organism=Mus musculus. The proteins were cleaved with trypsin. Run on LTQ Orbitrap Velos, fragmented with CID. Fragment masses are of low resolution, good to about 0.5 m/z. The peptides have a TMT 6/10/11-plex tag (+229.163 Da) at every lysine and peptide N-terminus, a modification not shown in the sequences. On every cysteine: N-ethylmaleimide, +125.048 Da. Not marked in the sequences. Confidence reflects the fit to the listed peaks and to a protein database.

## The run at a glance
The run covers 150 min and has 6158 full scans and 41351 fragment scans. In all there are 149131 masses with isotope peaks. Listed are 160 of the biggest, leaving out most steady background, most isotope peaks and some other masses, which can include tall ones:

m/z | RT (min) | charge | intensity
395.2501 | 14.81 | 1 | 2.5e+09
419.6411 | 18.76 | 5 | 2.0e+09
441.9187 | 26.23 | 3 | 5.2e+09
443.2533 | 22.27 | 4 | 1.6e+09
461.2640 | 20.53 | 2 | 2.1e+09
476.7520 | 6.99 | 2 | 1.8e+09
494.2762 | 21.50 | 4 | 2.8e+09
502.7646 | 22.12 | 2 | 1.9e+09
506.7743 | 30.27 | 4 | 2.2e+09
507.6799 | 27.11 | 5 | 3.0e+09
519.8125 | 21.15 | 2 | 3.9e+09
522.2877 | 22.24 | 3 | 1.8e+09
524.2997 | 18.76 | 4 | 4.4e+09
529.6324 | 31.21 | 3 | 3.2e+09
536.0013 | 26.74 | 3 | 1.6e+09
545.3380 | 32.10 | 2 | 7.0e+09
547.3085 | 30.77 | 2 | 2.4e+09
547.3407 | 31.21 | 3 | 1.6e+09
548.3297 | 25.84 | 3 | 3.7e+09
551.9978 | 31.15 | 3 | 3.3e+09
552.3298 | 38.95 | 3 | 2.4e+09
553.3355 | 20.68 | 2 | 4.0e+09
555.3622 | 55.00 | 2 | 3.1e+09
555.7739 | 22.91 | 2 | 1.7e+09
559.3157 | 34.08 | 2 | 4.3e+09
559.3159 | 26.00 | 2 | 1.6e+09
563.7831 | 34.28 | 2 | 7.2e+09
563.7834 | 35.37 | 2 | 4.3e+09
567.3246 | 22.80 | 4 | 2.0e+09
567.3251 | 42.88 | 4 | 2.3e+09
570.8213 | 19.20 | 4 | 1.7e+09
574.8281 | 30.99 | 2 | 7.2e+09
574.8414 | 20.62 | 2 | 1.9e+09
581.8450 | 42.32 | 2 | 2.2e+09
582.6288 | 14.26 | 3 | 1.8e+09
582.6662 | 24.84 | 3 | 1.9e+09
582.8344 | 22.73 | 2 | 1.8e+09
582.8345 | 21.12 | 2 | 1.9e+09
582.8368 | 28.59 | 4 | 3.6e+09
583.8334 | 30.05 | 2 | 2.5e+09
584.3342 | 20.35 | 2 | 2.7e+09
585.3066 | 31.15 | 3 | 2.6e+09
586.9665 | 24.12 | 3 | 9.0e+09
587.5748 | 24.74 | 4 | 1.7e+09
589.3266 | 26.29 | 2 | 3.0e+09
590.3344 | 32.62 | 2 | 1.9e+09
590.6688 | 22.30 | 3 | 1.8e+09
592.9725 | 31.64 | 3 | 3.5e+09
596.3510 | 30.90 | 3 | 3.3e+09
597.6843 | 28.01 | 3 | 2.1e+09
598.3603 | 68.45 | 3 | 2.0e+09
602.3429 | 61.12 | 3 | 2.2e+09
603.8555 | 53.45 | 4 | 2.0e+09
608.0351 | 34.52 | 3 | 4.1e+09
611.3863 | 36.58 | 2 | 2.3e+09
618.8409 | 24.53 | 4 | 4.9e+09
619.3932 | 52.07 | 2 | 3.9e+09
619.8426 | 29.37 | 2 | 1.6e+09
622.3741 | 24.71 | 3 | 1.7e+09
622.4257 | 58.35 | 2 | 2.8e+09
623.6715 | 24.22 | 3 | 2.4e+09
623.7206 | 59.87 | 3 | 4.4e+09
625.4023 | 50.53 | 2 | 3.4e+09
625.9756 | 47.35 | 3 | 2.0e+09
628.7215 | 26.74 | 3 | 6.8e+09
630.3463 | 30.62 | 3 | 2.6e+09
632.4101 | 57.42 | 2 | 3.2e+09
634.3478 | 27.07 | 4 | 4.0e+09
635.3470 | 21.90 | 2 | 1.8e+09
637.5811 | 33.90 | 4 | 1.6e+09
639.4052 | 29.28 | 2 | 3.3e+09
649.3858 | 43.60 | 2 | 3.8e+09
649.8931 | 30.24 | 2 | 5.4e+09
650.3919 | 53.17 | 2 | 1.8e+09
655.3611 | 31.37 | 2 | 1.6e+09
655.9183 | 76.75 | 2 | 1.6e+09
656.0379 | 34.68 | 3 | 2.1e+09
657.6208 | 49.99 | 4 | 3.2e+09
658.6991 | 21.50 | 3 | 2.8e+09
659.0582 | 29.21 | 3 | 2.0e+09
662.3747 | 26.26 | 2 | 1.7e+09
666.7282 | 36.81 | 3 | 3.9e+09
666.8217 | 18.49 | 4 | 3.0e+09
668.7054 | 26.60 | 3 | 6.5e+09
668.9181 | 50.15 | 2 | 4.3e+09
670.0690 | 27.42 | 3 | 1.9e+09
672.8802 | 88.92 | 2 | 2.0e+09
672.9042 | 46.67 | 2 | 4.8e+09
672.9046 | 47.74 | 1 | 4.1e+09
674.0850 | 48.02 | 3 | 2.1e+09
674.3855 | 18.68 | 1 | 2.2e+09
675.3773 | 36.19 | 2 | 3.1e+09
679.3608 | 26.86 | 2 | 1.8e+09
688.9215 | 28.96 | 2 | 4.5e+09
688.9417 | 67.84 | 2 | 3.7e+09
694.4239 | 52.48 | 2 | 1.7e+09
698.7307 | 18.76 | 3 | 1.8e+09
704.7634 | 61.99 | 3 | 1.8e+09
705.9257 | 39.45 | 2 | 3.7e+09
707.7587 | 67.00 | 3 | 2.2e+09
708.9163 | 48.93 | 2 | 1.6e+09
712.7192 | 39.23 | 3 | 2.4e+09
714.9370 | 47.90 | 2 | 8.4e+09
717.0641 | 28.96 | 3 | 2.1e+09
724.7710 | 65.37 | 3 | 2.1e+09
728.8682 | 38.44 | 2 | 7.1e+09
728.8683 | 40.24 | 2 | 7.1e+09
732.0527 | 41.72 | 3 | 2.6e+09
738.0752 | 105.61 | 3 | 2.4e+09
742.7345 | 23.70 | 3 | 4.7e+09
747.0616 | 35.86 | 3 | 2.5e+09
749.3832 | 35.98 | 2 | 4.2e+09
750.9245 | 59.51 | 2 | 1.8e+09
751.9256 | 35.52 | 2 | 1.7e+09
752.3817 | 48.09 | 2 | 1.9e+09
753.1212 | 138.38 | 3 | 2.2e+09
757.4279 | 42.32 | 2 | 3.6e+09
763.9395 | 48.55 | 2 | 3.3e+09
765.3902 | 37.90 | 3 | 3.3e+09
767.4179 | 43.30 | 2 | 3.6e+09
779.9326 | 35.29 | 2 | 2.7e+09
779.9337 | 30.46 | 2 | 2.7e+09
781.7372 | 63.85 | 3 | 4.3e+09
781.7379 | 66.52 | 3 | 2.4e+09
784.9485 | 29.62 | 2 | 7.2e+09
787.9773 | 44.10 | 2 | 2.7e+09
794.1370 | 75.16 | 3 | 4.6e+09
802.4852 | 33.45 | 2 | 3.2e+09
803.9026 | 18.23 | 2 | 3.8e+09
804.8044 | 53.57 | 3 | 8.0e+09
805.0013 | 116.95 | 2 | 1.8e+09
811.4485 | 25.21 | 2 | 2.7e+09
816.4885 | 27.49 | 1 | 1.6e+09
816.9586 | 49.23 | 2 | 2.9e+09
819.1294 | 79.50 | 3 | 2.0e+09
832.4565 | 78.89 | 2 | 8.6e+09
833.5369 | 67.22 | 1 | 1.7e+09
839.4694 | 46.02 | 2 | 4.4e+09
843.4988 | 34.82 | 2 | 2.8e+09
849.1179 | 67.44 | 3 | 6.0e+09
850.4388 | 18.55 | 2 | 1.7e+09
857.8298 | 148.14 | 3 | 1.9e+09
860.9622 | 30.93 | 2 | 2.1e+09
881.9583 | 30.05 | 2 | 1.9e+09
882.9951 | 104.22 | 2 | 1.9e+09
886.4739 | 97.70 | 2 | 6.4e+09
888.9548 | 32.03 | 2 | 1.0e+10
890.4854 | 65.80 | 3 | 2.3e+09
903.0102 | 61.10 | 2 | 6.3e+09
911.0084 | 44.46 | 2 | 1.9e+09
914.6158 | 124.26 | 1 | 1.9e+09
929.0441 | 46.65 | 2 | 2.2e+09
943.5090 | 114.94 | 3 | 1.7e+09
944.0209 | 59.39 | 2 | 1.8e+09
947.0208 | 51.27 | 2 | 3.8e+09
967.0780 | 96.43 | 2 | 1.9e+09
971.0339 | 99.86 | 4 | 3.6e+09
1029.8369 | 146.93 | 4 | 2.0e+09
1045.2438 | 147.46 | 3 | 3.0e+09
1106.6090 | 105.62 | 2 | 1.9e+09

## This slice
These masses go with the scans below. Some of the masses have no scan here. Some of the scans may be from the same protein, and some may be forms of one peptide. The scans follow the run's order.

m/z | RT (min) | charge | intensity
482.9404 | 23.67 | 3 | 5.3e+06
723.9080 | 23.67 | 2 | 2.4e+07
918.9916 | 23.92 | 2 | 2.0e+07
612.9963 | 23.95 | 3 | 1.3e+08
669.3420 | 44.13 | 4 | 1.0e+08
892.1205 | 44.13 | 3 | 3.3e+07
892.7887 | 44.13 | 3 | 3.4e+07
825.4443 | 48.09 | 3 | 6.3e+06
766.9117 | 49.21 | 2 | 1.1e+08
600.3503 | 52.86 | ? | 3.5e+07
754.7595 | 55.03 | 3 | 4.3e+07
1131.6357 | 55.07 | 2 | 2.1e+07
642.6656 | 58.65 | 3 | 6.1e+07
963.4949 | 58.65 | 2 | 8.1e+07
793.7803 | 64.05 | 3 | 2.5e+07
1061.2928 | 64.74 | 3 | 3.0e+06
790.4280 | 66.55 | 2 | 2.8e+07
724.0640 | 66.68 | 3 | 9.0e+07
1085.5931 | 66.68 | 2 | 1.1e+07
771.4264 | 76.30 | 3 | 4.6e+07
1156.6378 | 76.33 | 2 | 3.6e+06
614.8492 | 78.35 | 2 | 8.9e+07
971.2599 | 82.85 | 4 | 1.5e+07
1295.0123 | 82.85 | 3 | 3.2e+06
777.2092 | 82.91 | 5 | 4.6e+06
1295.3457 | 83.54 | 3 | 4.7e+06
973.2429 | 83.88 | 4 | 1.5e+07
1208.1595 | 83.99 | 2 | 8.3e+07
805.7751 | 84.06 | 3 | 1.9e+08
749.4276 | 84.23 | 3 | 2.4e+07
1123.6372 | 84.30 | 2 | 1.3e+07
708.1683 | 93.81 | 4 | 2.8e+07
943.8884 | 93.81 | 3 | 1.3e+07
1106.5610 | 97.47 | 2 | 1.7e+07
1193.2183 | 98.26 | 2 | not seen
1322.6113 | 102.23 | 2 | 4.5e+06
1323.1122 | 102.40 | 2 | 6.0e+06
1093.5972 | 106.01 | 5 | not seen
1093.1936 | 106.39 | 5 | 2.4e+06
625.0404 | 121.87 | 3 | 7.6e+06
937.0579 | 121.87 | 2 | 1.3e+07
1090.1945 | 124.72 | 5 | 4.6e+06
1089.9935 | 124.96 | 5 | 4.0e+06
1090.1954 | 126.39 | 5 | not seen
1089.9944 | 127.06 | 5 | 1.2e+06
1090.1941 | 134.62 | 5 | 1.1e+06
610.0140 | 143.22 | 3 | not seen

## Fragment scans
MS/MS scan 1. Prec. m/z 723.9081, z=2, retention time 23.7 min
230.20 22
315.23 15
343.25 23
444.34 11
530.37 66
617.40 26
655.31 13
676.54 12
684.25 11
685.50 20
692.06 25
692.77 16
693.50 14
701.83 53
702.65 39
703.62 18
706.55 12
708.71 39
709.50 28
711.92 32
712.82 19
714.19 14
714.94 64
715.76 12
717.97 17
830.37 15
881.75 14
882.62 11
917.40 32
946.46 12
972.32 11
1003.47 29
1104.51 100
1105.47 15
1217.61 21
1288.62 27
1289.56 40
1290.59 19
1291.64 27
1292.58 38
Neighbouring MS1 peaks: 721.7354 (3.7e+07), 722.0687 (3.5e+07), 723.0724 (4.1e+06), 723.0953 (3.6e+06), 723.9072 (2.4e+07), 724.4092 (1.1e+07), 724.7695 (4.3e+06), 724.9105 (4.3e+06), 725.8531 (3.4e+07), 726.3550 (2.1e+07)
Rank 1: ITGCTSPGK
Conf.: 99%
Ions assigned:
315.23 a1
343.25 b1
444.34 b2
530.37 y3
617.40 y4
714.94 precursor-H2O²⁺
830.37 b5
917.40 b6
946.46 y6
1003.47 y7
1104.51 y8
1105.47 y8 iso1

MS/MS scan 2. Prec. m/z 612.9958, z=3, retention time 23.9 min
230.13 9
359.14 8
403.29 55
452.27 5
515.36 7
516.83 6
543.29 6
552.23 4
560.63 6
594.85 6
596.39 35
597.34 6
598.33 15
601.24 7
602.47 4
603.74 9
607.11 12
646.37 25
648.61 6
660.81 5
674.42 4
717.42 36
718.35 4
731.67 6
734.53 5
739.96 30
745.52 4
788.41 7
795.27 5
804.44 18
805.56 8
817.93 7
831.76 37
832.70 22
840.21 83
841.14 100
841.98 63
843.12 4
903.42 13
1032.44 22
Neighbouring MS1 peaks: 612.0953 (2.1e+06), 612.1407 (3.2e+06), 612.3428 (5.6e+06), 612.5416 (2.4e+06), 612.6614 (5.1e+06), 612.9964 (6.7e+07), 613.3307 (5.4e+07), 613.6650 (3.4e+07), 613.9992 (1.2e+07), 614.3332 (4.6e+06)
Rank 1: EGTEAWEAAMKR
Conf.: 99%
Ions assigned:
359.14 b1
403.29 y5²⁺
452.27 b6²⁺
515.36 y2-NH3
516.83 b7²⁺
543.29 b8-H2O²⁺
596.39 y8²⁺
607.11 precursor-H2O³⁺
646.37 b4
660.81 y9²⁺
717.42 b5
718.35 b5 iso1
734.53 y4
739.96 y11²⁺
788.41 y5-NH3
831.76 b11²⁺
903.42 b6
1032.44 b7

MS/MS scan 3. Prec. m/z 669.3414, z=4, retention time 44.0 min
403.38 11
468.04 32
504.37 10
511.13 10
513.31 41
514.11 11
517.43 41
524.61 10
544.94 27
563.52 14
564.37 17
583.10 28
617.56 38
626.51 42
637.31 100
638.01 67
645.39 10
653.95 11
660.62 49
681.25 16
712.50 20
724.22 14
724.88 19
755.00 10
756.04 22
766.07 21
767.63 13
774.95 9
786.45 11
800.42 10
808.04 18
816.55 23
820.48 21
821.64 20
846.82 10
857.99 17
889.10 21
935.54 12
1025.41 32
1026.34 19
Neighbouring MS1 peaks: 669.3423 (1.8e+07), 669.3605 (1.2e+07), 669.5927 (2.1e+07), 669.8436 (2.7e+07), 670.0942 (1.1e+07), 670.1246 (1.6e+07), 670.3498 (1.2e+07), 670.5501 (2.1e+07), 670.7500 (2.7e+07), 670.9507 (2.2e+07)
Rank 1: VPHLEEVMSPVTTPTDEDVGHR
Conf.: 99%
Ions assigned:
403.38 b5²⁺
468.04 y4 or b6²⁺
513.31 y9²⁺
517.43 b7²⁺
583.10 y5 or b8²⁺
626.51 b9²⁺
712.50 y13²⁺ or y6
724.88 b11²⁺
756.04 y14²⁺
766.07 b12-H2O²⁺
774.95 b12²⁺
816.55 b13-H2O²⁺
935.54 y17²⁺
1025.41 y9
1026.34 y9 iso1

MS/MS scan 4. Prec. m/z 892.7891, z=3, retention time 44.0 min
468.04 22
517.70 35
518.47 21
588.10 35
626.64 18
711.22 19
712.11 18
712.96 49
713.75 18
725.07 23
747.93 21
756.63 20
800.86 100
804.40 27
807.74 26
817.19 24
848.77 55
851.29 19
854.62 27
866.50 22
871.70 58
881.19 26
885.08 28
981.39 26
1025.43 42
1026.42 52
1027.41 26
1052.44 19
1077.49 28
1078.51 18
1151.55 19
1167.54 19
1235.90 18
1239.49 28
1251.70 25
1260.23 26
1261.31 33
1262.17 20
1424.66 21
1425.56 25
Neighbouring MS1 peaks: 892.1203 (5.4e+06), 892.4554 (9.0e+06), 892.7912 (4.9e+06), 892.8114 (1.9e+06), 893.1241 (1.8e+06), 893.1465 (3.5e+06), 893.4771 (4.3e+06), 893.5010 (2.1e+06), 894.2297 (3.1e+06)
Rank 1: VPHLEEVMSPVTTPTDEDVGHR via the M+2 peak
Conf.: 60%
Ions assigned:
468.04 b6²⁺ or y4
517.70 b7²⁺
626.64 b9²⁺
1025.43 y9
1251.70 b9

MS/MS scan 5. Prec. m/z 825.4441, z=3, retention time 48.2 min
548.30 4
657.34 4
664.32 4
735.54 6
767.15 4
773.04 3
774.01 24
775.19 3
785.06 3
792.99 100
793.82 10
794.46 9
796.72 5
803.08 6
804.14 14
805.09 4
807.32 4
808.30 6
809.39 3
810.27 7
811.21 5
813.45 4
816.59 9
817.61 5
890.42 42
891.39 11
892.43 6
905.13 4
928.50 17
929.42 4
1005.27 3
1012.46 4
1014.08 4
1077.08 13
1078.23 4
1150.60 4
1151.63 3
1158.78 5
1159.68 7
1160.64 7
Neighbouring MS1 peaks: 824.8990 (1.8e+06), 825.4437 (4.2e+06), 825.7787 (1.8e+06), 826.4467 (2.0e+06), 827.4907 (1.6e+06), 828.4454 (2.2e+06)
Rank 1: GLHEFDALKDPEVNEFR
Conf.: 99%
Ions assigned:
664.32 y5
735.54 b9²⁺
774.01 y11²⁺
792.99 b10²⁺
813.45 b5
890.42 y7
891.39 y7 iso1
905.13 y13²⁺
928.50 b6
929.42 b6 iso1
1077.08 b15²⁺
1150.60 b16²⁺

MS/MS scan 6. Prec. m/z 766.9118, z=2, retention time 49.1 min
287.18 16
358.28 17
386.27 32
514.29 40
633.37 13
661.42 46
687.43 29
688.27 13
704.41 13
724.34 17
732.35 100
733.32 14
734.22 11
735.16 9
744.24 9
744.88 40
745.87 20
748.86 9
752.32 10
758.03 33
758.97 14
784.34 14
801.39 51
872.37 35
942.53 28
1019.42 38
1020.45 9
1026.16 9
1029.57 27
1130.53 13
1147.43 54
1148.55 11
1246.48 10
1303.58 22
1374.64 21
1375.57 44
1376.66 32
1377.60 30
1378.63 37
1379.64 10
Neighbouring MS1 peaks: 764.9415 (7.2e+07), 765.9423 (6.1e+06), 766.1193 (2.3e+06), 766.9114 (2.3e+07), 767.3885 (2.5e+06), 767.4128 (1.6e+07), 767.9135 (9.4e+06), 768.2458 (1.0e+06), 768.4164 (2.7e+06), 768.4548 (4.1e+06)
Rank 1: GVQFAPLSTCR
Conf.: 99%
Ions assigned:
287.18 b1
358.28 a2
386.27 b2
514.29 b3
633.37 a4
661.42 b4
704.41 y5
732.35 b5
733.32 b5 iso1
758.03 precursor-H2O²⁺
784.34 y6-NH3
801.39 y6
872.37 y7
942.53 b7
1019.42 y8
1020.45 y8 iso1
1029.57 b8
1130.53 b9 or y9-NH3
1147.43 y9
1148.55 y9 iso1
1246.48 y10

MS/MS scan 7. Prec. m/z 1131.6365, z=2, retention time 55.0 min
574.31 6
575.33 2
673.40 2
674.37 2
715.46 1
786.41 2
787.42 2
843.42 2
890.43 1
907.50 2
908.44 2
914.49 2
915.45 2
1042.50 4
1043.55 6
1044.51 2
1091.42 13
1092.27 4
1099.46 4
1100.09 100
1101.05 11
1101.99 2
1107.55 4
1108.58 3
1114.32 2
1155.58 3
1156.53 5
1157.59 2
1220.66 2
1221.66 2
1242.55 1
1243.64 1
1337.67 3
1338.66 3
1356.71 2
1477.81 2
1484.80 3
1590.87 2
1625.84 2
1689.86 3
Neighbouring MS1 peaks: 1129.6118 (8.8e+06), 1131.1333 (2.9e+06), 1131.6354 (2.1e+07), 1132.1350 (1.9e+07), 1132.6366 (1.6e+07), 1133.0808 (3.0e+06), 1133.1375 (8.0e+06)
Rank 1: QTDVLQQLSIQM[Oxidation]ANAK
Conf.: 90%
Ions assigned:
574.31 b3
575.33 b3 iso1
786.41 b5
907.50 y6
914.49 b6
915.45 b6 iso1
1042.50 b7
1107.55 y8
1108.58 y8 iso1
1155.58 b8
1337.67 b10-H2O
1338.66 b10-NH3

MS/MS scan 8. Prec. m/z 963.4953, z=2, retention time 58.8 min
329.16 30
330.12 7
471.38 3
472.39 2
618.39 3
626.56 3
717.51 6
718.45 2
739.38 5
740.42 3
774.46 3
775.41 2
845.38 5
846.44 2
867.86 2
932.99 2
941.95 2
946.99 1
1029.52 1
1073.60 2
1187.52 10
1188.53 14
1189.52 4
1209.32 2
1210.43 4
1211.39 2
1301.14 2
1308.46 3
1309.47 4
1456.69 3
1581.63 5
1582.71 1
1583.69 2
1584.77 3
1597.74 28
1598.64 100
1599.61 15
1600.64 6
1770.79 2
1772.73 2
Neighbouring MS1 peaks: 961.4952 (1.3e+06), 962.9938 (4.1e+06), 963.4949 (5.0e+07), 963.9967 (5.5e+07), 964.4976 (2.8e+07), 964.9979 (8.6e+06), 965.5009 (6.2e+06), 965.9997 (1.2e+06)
Rank 1: IQFVGACNPPTDPGR
Conf.: 99%
Ions assigned:
329.16 y3
471.38 b2
618.39 b3
717.51 b4
718.45 b4 iso1
739.38 y7
740.42 y7 iso1
774.46 b5
775.41 b5 iso1
845.38 b6
846.44 b6 iso1
1073.60 b7
1187.52 b8
1308.46 y12
1583.69 y14
1597.74 b12

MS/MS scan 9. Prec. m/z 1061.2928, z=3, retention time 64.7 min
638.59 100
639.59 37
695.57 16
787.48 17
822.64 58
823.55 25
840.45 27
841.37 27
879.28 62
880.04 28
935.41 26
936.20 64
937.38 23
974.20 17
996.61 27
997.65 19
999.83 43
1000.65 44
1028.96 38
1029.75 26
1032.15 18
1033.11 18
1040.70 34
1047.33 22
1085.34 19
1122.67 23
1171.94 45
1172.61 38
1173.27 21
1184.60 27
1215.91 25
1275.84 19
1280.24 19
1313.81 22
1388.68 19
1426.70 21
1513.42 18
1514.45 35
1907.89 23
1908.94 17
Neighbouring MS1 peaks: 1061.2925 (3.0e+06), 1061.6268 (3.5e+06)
Rank 1: KKESDLPSAILQTSGVSEFTK
Conf.: 90%
Ions assigned:
638.59 b5²⁺
787.48 b8²⁺
822.64 b9²⁺
840.45 y5
879.28 b10²⁺
935.41 b11²⁺
996.61 y7
997.65 y7 iso1
999.83 b12²⁺
1171.94 b16²⁺
1184.60 y9
1275.84 b5
1388.68 b6

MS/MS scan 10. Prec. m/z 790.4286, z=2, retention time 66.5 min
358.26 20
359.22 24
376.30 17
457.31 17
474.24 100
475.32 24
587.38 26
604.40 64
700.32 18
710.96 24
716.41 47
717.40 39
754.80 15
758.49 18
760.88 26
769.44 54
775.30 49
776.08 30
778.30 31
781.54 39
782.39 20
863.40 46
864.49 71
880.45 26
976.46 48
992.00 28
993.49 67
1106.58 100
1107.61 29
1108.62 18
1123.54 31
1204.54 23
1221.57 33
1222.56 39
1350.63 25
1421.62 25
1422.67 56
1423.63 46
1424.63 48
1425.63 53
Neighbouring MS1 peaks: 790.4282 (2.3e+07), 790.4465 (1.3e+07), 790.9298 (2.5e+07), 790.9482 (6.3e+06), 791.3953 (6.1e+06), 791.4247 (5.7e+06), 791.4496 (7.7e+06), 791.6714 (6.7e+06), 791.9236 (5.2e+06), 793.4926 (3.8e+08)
Rank 1: EDIEFICK
Conf.: 99%
Ions assigned:
358.26 y1-H2O
359.22 b1
376.30 y1
474.24 b2
475.32 b2 iso1
587.38 b3
604.40 y2
700.32 y3-NH3
716.41 b4
781.54 precursor-H2O²⁺
863.40 b5
864.49 y4
976.46 b6
993.49 y5
1106.58 y6
1107.61 y6 iso1
1204.54 b7
1221.57 y7

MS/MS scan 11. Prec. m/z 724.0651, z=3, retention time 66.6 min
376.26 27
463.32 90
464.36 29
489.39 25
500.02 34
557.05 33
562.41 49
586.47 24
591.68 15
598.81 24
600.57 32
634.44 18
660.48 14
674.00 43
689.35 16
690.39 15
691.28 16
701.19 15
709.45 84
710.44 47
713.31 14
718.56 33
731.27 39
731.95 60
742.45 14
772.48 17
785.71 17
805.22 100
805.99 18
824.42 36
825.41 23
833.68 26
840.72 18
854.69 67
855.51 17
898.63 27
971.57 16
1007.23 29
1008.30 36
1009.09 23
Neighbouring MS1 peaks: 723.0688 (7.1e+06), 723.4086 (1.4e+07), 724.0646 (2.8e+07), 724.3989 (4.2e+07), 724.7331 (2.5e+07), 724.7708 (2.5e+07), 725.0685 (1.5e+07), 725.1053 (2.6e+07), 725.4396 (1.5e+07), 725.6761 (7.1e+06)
Rank 1: RISWPENSFDFVSK
Conf.: 99%
Ions assigned:
376.26 y1
463.32 y2
464.36 y2 iso1
500.02 b6²⁺
557.05 b7²⁺
562.41 y3
586.47 b3
600.57 b8²⁺
674.00 b9²⁺
709.45 y4
710.44 y4 iso1
731.27 b10²⁺
772.48 b4
805.22 b11²⁺
824.42 y5
825.41 y5 iso1
854.69 b12²⁺
971.57 y6

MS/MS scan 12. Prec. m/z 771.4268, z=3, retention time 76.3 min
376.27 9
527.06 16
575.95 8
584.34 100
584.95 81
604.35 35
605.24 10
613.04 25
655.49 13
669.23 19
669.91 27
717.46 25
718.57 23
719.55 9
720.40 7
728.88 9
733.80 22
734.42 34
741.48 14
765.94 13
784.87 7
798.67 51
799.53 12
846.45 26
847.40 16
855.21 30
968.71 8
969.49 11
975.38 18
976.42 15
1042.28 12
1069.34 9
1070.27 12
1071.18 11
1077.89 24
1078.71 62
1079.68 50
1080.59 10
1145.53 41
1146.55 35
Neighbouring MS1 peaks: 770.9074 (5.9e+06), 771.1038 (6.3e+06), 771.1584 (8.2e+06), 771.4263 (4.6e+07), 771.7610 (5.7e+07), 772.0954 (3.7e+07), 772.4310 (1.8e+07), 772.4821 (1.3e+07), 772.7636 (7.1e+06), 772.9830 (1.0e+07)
Rank 1: FKGFNDGLEELCK
Conf.: 99%
Ions assigned:
376.27 y1
527.06 b5²⁺
584.34 b6²⁺
604.35 y2
605.24 y2 iso1
613.04 b7²⁺
669.23 b8²⁺
717.46 y3 or b2-NH3
733.80 b9²⁺
734.42 b2
798.67 b10²⁺
846.45 y4
847.40 y4 iso1
855.21 b11²⁺
968.71 y12²⁺
969.49 b12²⁺
975.38 y5
1145.53 y7
1146.55 y7 iso1

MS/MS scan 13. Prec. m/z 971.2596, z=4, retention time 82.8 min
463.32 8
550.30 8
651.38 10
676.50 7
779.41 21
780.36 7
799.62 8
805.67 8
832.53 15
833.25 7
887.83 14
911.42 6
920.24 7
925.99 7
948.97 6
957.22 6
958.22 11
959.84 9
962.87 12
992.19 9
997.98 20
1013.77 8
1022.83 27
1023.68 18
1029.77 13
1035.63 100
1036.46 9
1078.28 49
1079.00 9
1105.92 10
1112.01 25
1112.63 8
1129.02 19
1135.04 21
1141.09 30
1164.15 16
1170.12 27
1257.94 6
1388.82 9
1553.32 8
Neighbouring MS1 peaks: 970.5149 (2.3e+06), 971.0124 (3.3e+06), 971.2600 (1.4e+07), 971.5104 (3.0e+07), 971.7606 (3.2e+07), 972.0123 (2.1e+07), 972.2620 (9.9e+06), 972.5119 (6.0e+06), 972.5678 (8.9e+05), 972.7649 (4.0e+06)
Rank 1: KGDVVHCWYTGTLPDGTVFDTNIQTSSK
Conf.: 90%
Ions assigned:
463.32 y2
550.30 y3
651.38 y4
779.41 y5
780.36 y5 iso1
805.67 b17³⁺
887.83 b19³⁺
920.24 y15²⁺
925.99 b20³⁺
959.84 b21³⁺
1022.83 b13²⁺
1035.63 b23³⁺
1078.28 b24³⁺
1129.02 b15²⁺
1553.32 y25-H2O²⁺

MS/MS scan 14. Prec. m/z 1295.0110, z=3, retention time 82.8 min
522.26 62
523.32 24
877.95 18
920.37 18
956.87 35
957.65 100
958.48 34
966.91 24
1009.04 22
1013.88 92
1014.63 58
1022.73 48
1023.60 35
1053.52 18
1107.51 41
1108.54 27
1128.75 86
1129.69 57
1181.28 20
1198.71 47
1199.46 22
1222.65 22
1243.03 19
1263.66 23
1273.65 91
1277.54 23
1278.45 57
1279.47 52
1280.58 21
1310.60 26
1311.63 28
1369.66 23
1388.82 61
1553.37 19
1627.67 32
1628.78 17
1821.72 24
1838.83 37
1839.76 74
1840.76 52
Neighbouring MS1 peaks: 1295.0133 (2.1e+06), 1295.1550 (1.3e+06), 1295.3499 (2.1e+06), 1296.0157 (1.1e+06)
Rank 1: KGDVVHCWYTGTLPDGTVFDTNIQTSSK via the M+1 peak
Conf.: 90%
Ions assigned:
877.95 b10-H2O²⁺
920.37 y15²⁺
957.65 b5
958.48 b5 iso1
1009.04 y24³⁺
1022.73 b13²⁺
1107.51 y8
1108.54 y8 iso1
1128.75 b15²⁺
1198.71 b17-H2O²⁺
1222.65 y9
1369.66 y10
1553.37 y25-H2O²⁺
1838.83 y15

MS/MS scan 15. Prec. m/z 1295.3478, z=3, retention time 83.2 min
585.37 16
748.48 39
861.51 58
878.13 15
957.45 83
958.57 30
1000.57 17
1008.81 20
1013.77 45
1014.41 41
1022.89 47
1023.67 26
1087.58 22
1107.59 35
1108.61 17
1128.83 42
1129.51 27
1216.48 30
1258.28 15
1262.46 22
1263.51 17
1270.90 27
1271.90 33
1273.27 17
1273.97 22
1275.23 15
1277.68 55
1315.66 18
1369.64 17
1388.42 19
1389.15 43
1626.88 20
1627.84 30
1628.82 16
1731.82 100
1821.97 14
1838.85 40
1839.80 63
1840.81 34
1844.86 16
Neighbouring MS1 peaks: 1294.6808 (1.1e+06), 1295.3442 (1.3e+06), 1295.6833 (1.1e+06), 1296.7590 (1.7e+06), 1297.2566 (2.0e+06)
Rank 1: KGDVVHCWYTGTLPDGTVFDTNIQTSSK via the M+2 peak
Conf.: 60%
Ions assigned:
957.45 b5
958.57 b5 iso1
1008.81 y24³⁺
1022.89 b13²⁺
1107.59 y8
1108.61 y8 iso1
1128.83 b15²⁺
1369.64 y10
1388.42 b20²⁺
1626.88 y13
1838.85 y15

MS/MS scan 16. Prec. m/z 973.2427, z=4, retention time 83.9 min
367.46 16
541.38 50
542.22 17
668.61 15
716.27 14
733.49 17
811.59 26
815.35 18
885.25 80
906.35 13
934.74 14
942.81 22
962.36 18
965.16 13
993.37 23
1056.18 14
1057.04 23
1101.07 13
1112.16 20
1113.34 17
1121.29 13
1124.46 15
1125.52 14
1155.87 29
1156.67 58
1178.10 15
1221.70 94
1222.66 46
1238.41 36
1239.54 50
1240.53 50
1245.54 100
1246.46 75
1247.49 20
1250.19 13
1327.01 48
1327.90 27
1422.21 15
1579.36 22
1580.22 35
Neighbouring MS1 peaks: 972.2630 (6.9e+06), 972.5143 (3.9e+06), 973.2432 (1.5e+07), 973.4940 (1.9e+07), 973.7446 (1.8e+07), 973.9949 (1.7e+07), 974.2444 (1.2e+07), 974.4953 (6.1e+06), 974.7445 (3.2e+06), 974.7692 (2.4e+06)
Rank 1: ETMCSSMNPIMAQCFDKSELSDKK
Conf.: 90%
Ions assigned:
367.46 y2²⁺
733.49 y2
811.59 y8²⁺
885.25 y16³⁺
906.35 b5
942.81 y10²⁺
993.37 b6
1124.46 b7
1155.87 y13²⁺
1178.10 y23³⁺
1221.70 y14²⁺
1238.41 b8
1327.01 y16²⁺
1579.36 b22²⁺

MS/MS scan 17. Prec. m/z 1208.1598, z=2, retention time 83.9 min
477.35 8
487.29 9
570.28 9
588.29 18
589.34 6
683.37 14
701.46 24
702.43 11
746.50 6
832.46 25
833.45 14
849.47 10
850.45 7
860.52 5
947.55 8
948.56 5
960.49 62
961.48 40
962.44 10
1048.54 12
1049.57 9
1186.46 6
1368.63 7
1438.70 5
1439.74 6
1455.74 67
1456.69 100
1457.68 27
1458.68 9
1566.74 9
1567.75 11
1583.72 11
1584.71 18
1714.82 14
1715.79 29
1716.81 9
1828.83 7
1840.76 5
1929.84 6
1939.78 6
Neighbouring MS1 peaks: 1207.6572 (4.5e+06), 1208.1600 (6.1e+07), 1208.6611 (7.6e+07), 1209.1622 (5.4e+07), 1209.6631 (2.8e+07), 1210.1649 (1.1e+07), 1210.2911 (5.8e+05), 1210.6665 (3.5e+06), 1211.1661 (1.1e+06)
Rank 1: DAATIMQPYFTSNGLVTK
Conf.: 99%
Ions assigned:
477.35 y2
487.29 b3
570.28 b4-H2O
588.29 b4
683.37 b5-H2O
701.46 b5
702.43 b5 iso1
746.50 y5
832.46 b6
833.45 b6 iso1
860.52 y6
947.55 y7
948.56 y7 iso1
960.49 b7
961.48 b7 iso1
1048.54 y8
1049.57 y8 iso1
1438.70 y11-NH3
1455.74 y11
1566.74 y12-NH3
1567.75 y12-NH3 iso1
1583.72 y12
1714.82 y13

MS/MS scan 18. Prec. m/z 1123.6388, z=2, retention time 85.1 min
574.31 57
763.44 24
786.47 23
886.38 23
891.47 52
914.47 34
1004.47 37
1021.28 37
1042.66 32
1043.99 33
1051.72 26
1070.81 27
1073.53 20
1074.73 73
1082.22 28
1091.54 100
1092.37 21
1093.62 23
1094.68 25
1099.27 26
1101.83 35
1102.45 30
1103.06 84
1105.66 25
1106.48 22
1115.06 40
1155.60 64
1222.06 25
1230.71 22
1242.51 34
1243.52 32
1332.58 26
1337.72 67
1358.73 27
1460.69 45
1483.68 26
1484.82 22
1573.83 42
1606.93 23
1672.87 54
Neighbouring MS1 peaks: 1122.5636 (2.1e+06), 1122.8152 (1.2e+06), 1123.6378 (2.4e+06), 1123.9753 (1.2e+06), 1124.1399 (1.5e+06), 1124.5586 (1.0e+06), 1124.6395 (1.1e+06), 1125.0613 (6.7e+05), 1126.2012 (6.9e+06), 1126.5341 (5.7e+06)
Against scan 7, this peptide measures about 16.00 Da lighter. Recurring here: scan 7's b3, b5, b6, b7 and b8. Moved by the same mass: scan 7's y6 to 891.47, y8 to 1091.54.
Rank 1: QTDVLQQLSIQMANAK
Conf.: 99%
Ions assigned:
574.31 b3
763.44 y5
786.47 b5
886.38 a6
891.47 y6
914.47 b6
1004.47 y7
1042.66 b7
1073.53 y8-H2O
1091.54 y8
1092.37 y8 iso1
1155.60 b8
1242.51 b9
1243.52 b9 iso1
1332.58 y10
1337.72 b10-H2O
1460.69 y11
1483.68 b11
1484.82 b11 iso1
1573.83 y12
1672.87 y13

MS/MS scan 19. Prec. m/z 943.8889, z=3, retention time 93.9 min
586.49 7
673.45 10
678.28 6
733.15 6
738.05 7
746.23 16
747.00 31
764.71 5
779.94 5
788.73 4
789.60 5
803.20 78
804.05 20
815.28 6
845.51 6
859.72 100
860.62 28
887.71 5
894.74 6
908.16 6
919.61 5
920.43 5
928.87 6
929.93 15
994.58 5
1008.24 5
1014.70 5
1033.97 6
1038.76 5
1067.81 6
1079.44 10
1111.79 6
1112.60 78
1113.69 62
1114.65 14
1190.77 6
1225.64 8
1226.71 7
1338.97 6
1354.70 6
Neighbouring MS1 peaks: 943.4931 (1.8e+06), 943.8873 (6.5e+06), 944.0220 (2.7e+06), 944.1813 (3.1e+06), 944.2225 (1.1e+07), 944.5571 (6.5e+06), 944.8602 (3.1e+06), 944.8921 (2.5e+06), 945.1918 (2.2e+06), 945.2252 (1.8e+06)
Rank 1: TLHTTASNWLHLIPQTLSPLK
Conf.: 90%
Ions assigned:
586.49 y3
673.45 y4
746.23 b11²⁺
803.20 b12²⁺
859.72 b13²⁺
887.71 y6
908.16 b14²⁺
1079.44 b17²⁺
1112.60 y8
1113.69 y8 iso1
1225.64 y9
1226.71 y9 iso1
1338.97 y10
1354.70 b10

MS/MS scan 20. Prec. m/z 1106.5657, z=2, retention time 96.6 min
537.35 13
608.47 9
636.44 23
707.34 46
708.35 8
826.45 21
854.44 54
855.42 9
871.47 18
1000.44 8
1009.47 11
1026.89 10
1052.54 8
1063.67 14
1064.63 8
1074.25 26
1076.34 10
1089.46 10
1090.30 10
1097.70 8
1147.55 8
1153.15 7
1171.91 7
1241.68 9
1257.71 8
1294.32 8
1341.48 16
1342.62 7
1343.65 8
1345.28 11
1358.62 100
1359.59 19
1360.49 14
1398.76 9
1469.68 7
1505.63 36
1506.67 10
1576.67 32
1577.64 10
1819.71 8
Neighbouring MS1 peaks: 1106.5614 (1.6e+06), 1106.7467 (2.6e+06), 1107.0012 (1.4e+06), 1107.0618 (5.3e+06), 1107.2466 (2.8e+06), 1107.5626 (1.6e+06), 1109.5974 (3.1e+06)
Rank 1: YGSVAFPNFEQGVACLR
Conf.: 99%
Ions assigned:
537.35 b3
608.47 a4
636.44 b4
707.34 b5
708.35 b5 iso1
826.45 a6
854.44 b6
855.42 b6 iso1
871.47 y7
1000.44 y8
1097.70 precursor-H2O²⁺
1147.55 y9
1341.48 b10 or y11-NH3
1358.62 y11
1359.59 y11 iso1
1469.68 b11
1505.63 y12
1506.67 y12 iso1
1576.67 y13
1577.64 y13 iso1
1819.71 y16

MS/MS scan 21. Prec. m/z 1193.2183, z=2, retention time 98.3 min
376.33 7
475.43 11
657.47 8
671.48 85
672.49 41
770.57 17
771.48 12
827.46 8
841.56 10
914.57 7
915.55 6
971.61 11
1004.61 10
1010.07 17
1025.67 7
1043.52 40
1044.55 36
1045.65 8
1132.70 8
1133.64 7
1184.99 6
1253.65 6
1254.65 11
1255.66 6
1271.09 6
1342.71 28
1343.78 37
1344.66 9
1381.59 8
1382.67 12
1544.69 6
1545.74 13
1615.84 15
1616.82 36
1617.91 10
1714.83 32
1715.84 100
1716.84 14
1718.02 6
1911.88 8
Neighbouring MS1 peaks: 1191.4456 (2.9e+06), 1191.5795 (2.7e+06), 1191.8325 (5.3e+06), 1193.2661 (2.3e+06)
Rank 1: VLQSLGSEPIQYAVPVVK
Conf.: 99%
Ions assigned:
376.33 y1
475.43 y2
657.47 b4
671.48 y4
672.49 y4 iso1
770.57 y5 or b5
827.46 b6
841.56 y6
914.57 b7
1004.61 y7
1025.67 b8-H2O
1043.52 b8
1132.70 y8
1133.64 y8 iso1
1184.99 precursor-NH3²⁺
1253.65 b10
1342.71 y10
1381.59 b11
1544.69 b12
1615.84 y13 or b13
1714.83 b14

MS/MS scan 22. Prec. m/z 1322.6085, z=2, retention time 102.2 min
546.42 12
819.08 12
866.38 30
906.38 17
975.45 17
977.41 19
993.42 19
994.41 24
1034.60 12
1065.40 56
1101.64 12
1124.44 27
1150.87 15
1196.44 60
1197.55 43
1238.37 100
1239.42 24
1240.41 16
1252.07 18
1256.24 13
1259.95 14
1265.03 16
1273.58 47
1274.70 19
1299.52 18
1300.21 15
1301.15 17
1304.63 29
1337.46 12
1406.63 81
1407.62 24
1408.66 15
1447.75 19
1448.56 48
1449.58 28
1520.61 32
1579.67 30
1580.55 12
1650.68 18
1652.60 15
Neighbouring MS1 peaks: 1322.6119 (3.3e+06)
Relative to scan 16, the neutral mass is about 1245.74 Da lighter. The peaks in common include that scan's b5, b6, b7 and b8.
Rank 1: ETMCSSMNPIMAQCFDK
Conf.: 99%
Ions assigned:
819.08 b4
866.38 y4
906.38 b5
975.45 b6-H2O
977.41 y5-NH3
993.42 b6
994.41 y5
1065.40 y6
1124.44 b7
1196.44 y7
1197.55 y7 iso1
1238.37 b8
1239.42 b8 iso1
1406.63 y9
1407.62 y9 iso1
1448.56 b10
1449.58 b10 iso1
1520.61 y10
1579.67 b11
1580.55 b11 iso1
1650.68 b12

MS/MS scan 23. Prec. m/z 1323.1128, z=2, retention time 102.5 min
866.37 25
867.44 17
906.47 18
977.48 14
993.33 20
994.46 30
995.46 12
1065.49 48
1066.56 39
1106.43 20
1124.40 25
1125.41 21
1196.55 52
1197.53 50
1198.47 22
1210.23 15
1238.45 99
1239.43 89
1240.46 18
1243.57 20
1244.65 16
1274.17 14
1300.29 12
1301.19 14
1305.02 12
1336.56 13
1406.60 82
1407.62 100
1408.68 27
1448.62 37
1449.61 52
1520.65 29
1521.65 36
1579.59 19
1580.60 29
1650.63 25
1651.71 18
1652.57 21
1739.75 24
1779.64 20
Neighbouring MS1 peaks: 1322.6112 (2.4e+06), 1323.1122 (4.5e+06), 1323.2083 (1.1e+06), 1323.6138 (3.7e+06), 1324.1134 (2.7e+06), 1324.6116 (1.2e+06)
Rank 1: ETMCSSMNPIMAQCFDK via the M+1 peak
Conf.: 90%
Other candidates: ETMCSSMN[Deamidated]PIMAQCFDK 5%
A deamidated peptide is hard to tell from a heavier isotope of the unmodified one.
Ions assigned for the first candidate:
866.37 y4
867.44 y4 iso1
906.47 b5
977.48 y5-NH3
993.33 b6
994.46 y5
995.46 y5 iso1
1065.49 y6
1066.56 y6 iso1
1106.43 b7-H2O
1124.40 b7
1125.41 b7 iso1
1196.55 y7
1238.45 b8
1239.43 b8 iso1
1406.60 y9
1448.62 b10
1520.65 y10
1579.59 b11
1650.63 b12
1651.71 y11
1652.57 y11 iso1

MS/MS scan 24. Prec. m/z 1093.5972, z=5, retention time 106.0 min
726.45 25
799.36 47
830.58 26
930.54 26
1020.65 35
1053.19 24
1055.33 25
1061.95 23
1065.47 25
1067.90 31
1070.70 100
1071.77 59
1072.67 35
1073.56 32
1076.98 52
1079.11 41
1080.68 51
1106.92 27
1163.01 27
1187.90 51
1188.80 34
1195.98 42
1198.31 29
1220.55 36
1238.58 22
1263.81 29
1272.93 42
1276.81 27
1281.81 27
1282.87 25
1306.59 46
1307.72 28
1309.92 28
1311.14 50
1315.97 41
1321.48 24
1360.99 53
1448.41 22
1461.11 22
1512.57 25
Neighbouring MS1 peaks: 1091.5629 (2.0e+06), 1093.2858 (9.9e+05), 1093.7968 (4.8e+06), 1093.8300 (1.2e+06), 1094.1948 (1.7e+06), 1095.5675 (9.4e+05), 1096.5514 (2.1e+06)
Rank 1: M[Oxidation]FILDKVEGDTCSLNEFSITGSTYAPIGEVQKDDKPVK via the M+2 peak
Conf.: 85%
Ions assigned:
1070.70 y13²⁺
1187.90 y15²⁺
1198.31 b16²⁺
1281.81 y17²⁺
1360.99 y19²⁺
1461.11 y21²⁺

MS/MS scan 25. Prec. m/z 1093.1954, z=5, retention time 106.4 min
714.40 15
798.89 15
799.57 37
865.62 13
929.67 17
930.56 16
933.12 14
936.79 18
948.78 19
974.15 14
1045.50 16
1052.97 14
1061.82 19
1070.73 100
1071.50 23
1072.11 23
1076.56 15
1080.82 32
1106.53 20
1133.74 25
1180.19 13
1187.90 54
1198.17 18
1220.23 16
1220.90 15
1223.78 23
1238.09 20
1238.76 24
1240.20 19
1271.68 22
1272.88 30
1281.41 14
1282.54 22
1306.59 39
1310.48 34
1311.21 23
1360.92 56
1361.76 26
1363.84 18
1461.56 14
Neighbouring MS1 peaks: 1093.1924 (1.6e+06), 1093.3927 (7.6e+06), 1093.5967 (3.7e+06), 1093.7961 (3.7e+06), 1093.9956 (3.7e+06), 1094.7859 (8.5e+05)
Rank 1: M[Oxidation]FILDKVEGDTCSLNEFSITGSTYAPIGEVQKDDKPVK
Conf.: 90%
Ions assigned:
865.62 b5
929.67 y4
1070.73 y13²⁺
1076.56 b14²⁺
1133.74 b15²⁺
1187.90 y15²⁺
1198.17 b16²⁺
1271.68 b17²⁺
1310.48 y18²⁺
1360.92 y19²⁺

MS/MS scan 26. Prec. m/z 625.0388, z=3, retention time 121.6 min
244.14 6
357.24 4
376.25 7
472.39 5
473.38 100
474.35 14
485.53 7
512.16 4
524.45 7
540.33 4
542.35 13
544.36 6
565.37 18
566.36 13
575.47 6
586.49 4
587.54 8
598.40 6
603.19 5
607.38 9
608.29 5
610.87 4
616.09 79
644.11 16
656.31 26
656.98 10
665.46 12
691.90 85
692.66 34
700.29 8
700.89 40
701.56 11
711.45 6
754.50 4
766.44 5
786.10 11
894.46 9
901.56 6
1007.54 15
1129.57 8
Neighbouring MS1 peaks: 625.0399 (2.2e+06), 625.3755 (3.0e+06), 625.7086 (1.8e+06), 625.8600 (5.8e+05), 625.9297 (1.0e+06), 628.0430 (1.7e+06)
Rank 1: IGLIQFCLSAPK
Conf.: 98%
Ions assigned:
376.25 y1
473.38 y2
474.35 y2 iso1
485.53 a3
544.36 y3
565.37 b7²⁺
598.40 a4
656.31 b9-H2O²⁺
665.46 b9²⁺
691.90 b10-H2O²⁺
700.89 b10²⁺
754.50 b5
901.56 b6
1129.57 b7

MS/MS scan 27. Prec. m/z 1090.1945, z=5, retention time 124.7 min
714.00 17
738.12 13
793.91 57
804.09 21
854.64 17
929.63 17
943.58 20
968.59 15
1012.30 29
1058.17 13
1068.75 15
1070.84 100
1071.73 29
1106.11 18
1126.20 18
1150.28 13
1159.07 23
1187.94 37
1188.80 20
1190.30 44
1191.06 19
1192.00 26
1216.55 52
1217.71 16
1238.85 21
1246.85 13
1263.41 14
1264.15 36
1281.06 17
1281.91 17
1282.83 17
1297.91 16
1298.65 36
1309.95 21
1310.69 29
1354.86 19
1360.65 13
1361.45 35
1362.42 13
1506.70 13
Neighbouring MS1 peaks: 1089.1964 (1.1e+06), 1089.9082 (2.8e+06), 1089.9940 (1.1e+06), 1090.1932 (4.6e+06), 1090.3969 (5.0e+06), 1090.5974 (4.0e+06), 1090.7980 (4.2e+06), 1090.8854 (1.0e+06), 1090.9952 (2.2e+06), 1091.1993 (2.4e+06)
Rank 1: MFILDKVEGDTCSLNEFSITGSTYAPIGEVQKDDKPVK via the M+1 peak
Conf.: 80%
Other candidates: MFILDKVEGDTCSLN[Deamidated]EFSITGSTYAPIGEVQKDDKPVK 10%
A deamidated peptide is hard to tell from a heavier isotope of the unmodified one.
Ions assigned for the first candidate:
804.09 b10²⁺
854.64 b11²⁺
929.63 y4
1012.30 b13²⁺
1068.75 b14²⁺
1070.84 y13²⁺
1187.94 y15²⁺
1190.30 b16²⁺
1281.91 y17²⁺
1354.86 b19-H2O²⁺
1360.65 y19²⁺
1506.70 b34³⁺

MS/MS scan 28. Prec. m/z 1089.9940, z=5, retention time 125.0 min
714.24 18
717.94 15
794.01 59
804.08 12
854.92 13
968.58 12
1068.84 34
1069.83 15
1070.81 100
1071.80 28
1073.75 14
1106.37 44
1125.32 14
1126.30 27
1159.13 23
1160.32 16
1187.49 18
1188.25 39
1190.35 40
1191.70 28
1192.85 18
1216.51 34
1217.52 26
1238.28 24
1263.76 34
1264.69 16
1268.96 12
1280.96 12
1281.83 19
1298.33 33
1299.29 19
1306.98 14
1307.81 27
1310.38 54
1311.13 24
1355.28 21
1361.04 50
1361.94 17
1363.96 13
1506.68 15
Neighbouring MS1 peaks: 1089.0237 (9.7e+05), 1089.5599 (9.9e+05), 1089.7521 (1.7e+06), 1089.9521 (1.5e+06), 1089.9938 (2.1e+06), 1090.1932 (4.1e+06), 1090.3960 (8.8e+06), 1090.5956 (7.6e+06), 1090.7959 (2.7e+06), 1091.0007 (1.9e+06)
Against scan 25, this peptide measures about 16.01 Da lighter. Recurring here: that scan's y13²⁺, y18²⁺ and y19²⁺. Shifted by that mass, divided by the ion's charge: that scan's b14²⁺ to 1068.84, b16²⁺ to 1190.35, b17²⁺ to 1263.76.
Rank 1: MFILDKVEGDTCSLNEFSITGSTYAPIGEVQKDDKPVK
Conf.: 90%
Ions assigned:
717.94 b8²⁺
804.08 b10²⁺
1068.84 b14²⁺
1070.81 y13²⁺
1106.37 y14²⁺
1190.35 b16²⁺
1238.28 y16²⁺
1263.76 b17²⁺
1280.96 y28³⁺
1281.83 y17²⁺
1310.38 y18²⁺
1361.04 y19²⁺
1363.96 b19²⁺
1506.68 b34³⁺

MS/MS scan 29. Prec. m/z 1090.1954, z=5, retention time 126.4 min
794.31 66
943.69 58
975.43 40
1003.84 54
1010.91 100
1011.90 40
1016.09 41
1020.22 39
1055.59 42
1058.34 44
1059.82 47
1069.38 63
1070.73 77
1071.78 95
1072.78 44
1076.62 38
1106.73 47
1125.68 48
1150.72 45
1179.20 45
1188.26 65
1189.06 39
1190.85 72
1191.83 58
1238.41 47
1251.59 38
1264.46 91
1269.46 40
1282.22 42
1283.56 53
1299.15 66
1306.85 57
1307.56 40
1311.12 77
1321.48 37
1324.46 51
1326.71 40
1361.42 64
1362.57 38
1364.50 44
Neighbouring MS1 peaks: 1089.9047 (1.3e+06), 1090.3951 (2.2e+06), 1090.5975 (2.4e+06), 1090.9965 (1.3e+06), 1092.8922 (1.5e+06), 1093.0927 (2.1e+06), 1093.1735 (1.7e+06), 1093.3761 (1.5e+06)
Rank 1: MFILDKVEGDTCSLNEFSITGSTYAPIGEVQKDDKPVK via the M+1 peak
Conf.: 55%
Ions assigned:
1125.68 b15²⁺

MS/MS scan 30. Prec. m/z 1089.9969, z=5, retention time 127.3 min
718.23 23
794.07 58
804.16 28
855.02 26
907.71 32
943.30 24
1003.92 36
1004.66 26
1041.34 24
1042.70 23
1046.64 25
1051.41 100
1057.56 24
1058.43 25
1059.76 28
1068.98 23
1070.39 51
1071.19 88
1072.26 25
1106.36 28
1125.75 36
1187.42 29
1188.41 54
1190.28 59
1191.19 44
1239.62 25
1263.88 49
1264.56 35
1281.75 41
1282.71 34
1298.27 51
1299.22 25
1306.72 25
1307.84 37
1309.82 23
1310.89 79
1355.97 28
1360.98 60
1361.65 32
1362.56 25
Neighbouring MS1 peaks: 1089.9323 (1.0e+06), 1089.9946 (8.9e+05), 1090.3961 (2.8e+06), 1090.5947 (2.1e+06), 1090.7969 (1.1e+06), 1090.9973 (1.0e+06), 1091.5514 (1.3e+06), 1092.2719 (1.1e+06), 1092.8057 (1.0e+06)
The same precursor as scan 28, but 2 min later. Shared peaks include scan 28's b8²⁺, b10²⁺, b16²⁺, b17²⁺, y14²⁺, y17²⁺ and y19²⁺.
Rank 1: MFILDKVEGDTCSLNEFSITGSTYAPIGEVQKDDKPVK
Conf.: 90%
Ions assigned:
718.23 b8²⁺
804.16 b10²⁺
907.71 y19³⁺
1106.36 y14²⁺
1125.75 b15²⁺
1190.28 b16²⁺
1263.88 b17²⁺
1281.75 y17²⁺
1360.98 y19²⁺

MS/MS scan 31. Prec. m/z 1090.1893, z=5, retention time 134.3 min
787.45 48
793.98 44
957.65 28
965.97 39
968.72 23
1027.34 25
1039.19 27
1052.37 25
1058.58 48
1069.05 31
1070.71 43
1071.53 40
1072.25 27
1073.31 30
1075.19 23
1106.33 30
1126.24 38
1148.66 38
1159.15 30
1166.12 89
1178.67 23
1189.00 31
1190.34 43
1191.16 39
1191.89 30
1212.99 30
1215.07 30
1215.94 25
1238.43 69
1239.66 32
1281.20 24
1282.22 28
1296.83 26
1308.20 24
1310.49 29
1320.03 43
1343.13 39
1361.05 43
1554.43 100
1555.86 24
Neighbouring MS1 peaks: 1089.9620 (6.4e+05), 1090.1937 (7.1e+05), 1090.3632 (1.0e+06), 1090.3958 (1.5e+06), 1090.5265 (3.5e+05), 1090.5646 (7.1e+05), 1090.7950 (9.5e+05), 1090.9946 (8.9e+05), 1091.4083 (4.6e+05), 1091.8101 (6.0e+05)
Rank 1: MFILDKVEGDTCSLN[Deamidated]EFSITGSTYAPIGEVQKDDKPVK
Conf.: 45%
Other candidates: MFILDKVEGDTCSLNEFSITGSTYAPIGEVQ[Deamidated]KDDKPVK 10%
Positional isomers that this scan does not fully resolve.
Ions assigned for the first candidate:
968.72 b12²⁺
1070.71 y13²⁺
1106.33 y14²⁺
1126.24 b15²⁺
1178.67 a6 or y15-H2O²⁺
1238.43 y16²⁺
1281.20 y28³⁺
1282.22 y17²⁺
1310.49 y18²⁺
1361.05 y19²⁺

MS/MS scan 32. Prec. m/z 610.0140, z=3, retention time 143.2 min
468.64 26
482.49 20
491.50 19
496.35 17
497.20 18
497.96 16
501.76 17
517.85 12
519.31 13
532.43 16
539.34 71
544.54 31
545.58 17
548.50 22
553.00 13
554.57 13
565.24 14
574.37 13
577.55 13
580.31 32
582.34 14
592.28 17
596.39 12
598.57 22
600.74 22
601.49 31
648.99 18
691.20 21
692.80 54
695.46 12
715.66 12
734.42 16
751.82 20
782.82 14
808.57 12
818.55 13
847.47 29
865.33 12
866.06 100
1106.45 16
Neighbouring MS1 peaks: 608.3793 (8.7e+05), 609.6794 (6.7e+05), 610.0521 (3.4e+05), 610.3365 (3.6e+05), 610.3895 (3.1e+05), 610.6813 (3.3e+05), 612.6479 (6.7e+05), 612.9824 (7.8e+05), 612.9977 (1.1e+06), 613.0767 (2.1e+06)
Rank 1: LYDLLFTNSPFLR
Conf.: 90%
Ions assigned:
491.50 y8²⁺
532.43 y4
548.50 b7²⁺
648.99 b9²⁺
734.42 b4
818.55 b12-H2O²⁺
847.47 b5

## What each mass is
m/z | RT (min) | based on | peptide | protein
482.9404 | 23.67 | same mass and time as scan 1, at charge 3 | ITGCTSPGK | Cct4
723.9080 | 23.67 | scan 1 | ITGCTSPGK | Cct4
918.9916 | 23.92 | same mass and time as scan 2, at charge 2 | EGTEAWEAAMKR | Dync1h1
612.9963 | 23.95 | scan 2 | EGTEAWEAAMKR | Dync1h1
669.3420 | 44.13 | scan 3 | VPHLEEVMSPVTTPTDEDVGHR | Gramd1b
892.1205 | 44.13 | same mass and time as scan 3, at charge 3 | VPHLEEVMSPVTTPTDEDVGHR | Gramd1b
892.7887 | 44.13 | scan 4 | VPHLEEVMSPVTTPTDEDVGHR via the M+2 peak (uncertain) | Gramd1b, if the peptide is right
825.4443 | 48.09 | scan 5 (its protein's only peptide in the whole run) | GLHEFDALKDPEVNEFR | Pik3cb (rests on one peptide)
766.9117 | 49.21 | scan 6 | GVQFAPLSTCR | Agps
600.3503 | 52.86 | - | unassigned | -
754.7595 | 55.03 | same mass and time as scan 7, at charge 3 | QTDVLQQLSIQM[Oxidation]ANAK | Dync1h1
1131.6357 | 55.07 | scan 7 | QTDVLQQLSIQM[Oxidation]ANAK | Dync1h1
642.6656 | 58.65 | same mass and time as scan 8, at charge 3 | IQFVGACNPPTDPGR | Dync1h1
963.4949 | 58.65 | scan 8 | IQFVGACNPPTDPGR | Dync1h1
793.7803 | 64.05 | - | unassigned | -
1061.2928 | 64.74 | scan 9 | KKESDLPSAILQTSGVSEFTK | Cdc5l
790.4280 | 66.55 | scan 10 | EDIEFICK | Cct4
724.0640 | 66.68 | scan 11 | RISWPENSFDFVSK | Serhl
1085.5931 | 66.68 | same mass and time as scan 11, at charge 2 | RISWPENSFDFVSK | Serhl
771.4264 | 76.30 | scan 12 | FKGFNDGLEELCK | Exoc7
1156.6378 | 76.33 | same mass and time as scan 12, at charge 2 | FKGFNDGLEELCK | Exoc7
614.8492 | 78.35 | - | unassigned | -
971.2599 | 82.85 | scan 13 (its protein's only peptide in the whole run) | KGDVVHCWYTGTLPDGTVFDTNIQTSSK | Fkbp3 (rests on one peptide)
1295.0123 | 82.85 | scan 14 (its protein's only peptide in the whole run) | KGDVVHCWYTGTLPDGTVFDTNIQTSSK via the M+1 peak | Fkbp3 (rests on one peptide)
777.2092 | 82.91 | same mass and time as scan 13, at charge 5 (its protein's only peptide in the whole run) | KGDVVHCWYTGTLPDGTVFDTNIQTSSK | Fkbp3 (rests on one peptide)
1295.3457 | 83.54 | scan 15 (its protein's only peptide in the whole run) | KGDVVHCWYTGTLPDGTVFDTNIQTSSK via the M+2 peak (uncertain) | Fkbp3, if the peptide is right (rests on one peptide)
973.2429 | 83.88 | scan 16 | ETMCSSMNPIMAQCFDKSELSDKK | Myo1c
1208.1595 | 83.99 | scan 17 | DAATIMQPYFTSNGLVTK | Dync1h1
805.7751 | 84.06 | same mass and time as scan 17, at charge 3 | DAATIMQPYFTSNGLVTK | Dync1h1
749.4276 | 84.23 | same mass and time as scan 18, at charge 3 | QTDVLQQLSIQMANAK | Dync1h1
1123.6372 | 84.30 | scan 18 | QTDVLQQLSIQMANAK | Dync1h1
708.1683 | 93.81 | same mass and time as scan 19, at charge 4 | TLHTTASNWLHLIPQTLSPLK | Dync1h1
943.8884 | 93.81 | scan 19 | TLHTTASNWLHLIPQTLSPLK | Dync1h1
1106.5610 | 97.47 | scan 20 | YGSVAFPNFEQGVACLR | Agps
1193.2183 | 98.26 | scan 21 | VLQSLGSEPIQYAVPVVK | Myo1c
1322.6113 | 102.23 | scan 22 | ETMCSSMNPIMAQCFDK | Myo1c
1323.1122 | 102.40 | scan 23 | ETMCSSMNPIMAQCFDK via the M+1 peak | Myo1c
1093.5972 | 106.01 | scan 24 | M[Oxidation]FILDKVEGDTCSLNEFSITGSTYAPIGEVQKDDKPVK via the M+2 peak | Atp2a2
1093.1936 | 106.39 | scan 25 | M[Oxidation]FILDKVEGDTCSLNEFSITGSTYAPIGEVQKDDKPVK | Atp2a2
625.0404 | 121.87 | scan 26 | IGLIQFCLSAPK | Cct4
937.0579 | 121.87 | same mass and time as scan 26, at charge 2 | IGLIQFCLSAPK | Cct4
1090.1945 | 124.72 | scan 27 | MFILDKVEGDTCSLNEFSITGSTYAPIGEVQKDDKPVK via the M+1 peak (uncertain) | Atp2a2
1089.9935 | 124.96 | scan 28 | MFILDKVEGDTCSLNEFSITGSTYAPIGEVQKDDKPVK | Atp2a2
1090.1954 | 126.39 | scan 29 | MFILDKVEGDTCSLNEFSITGSTYAPIGEVQKDDKPVK via the M+1 peak (uncertain) | Atp2a2, if the peptide is right
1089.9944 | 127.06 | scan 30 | MFILDKVEGDTCSLNEFSITGSTYAPIGEVQKDDKPVK | Atp2a2
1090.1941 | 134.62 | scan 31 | MFILDKVEGDTCSLN[Deamidated]EFSITGSTYAPIGEVQKDDKPVK (only a guess) | Atp2a2, if the peptide is right
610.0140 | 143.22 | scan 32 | LYDLLFTNSPFLR | Gramd1b

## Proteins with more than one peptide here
- Scans 1, 10 and 26: 3 peptides of T-complex protein 1 subunit delta (Cct4, P80315). These scans cover residues 246-257, 331-338 and 376-384 of its 539 residues.
- Scans 2, 7, 8, 17, 18 and 19: 5 peptides of Cytoplasmic dynein 1 heavy chain 1 (Dync1h1, Q9JHU4). These scans cover residues 539-550, 1848-1863, 2416-2433, 2704-2718 and 4377-4397 of its 4644 residues.
- Scans 3 and 32: 2 peptides of Protein Aster-B (Gramd1b, Q80TI0). These scans cover residues 388-400 and 573-594 of its 738 residues. Scan 4 may belong here too.
- Scans 6 and 20: 2 peptides of Alkyldihydroxyacetonephosphate synthase, peroxisomal (Agps, Q8C0I1). These scans cover residues 377-393 and 543-553 of its 645 residues.
- Scans 16, 21, 22 and 23: 3 peptides of Unconventional myosin-Ic (Myo1c, Q9WTI7). These scans cover residues 572-595 and 910-927 of its 1063 residues.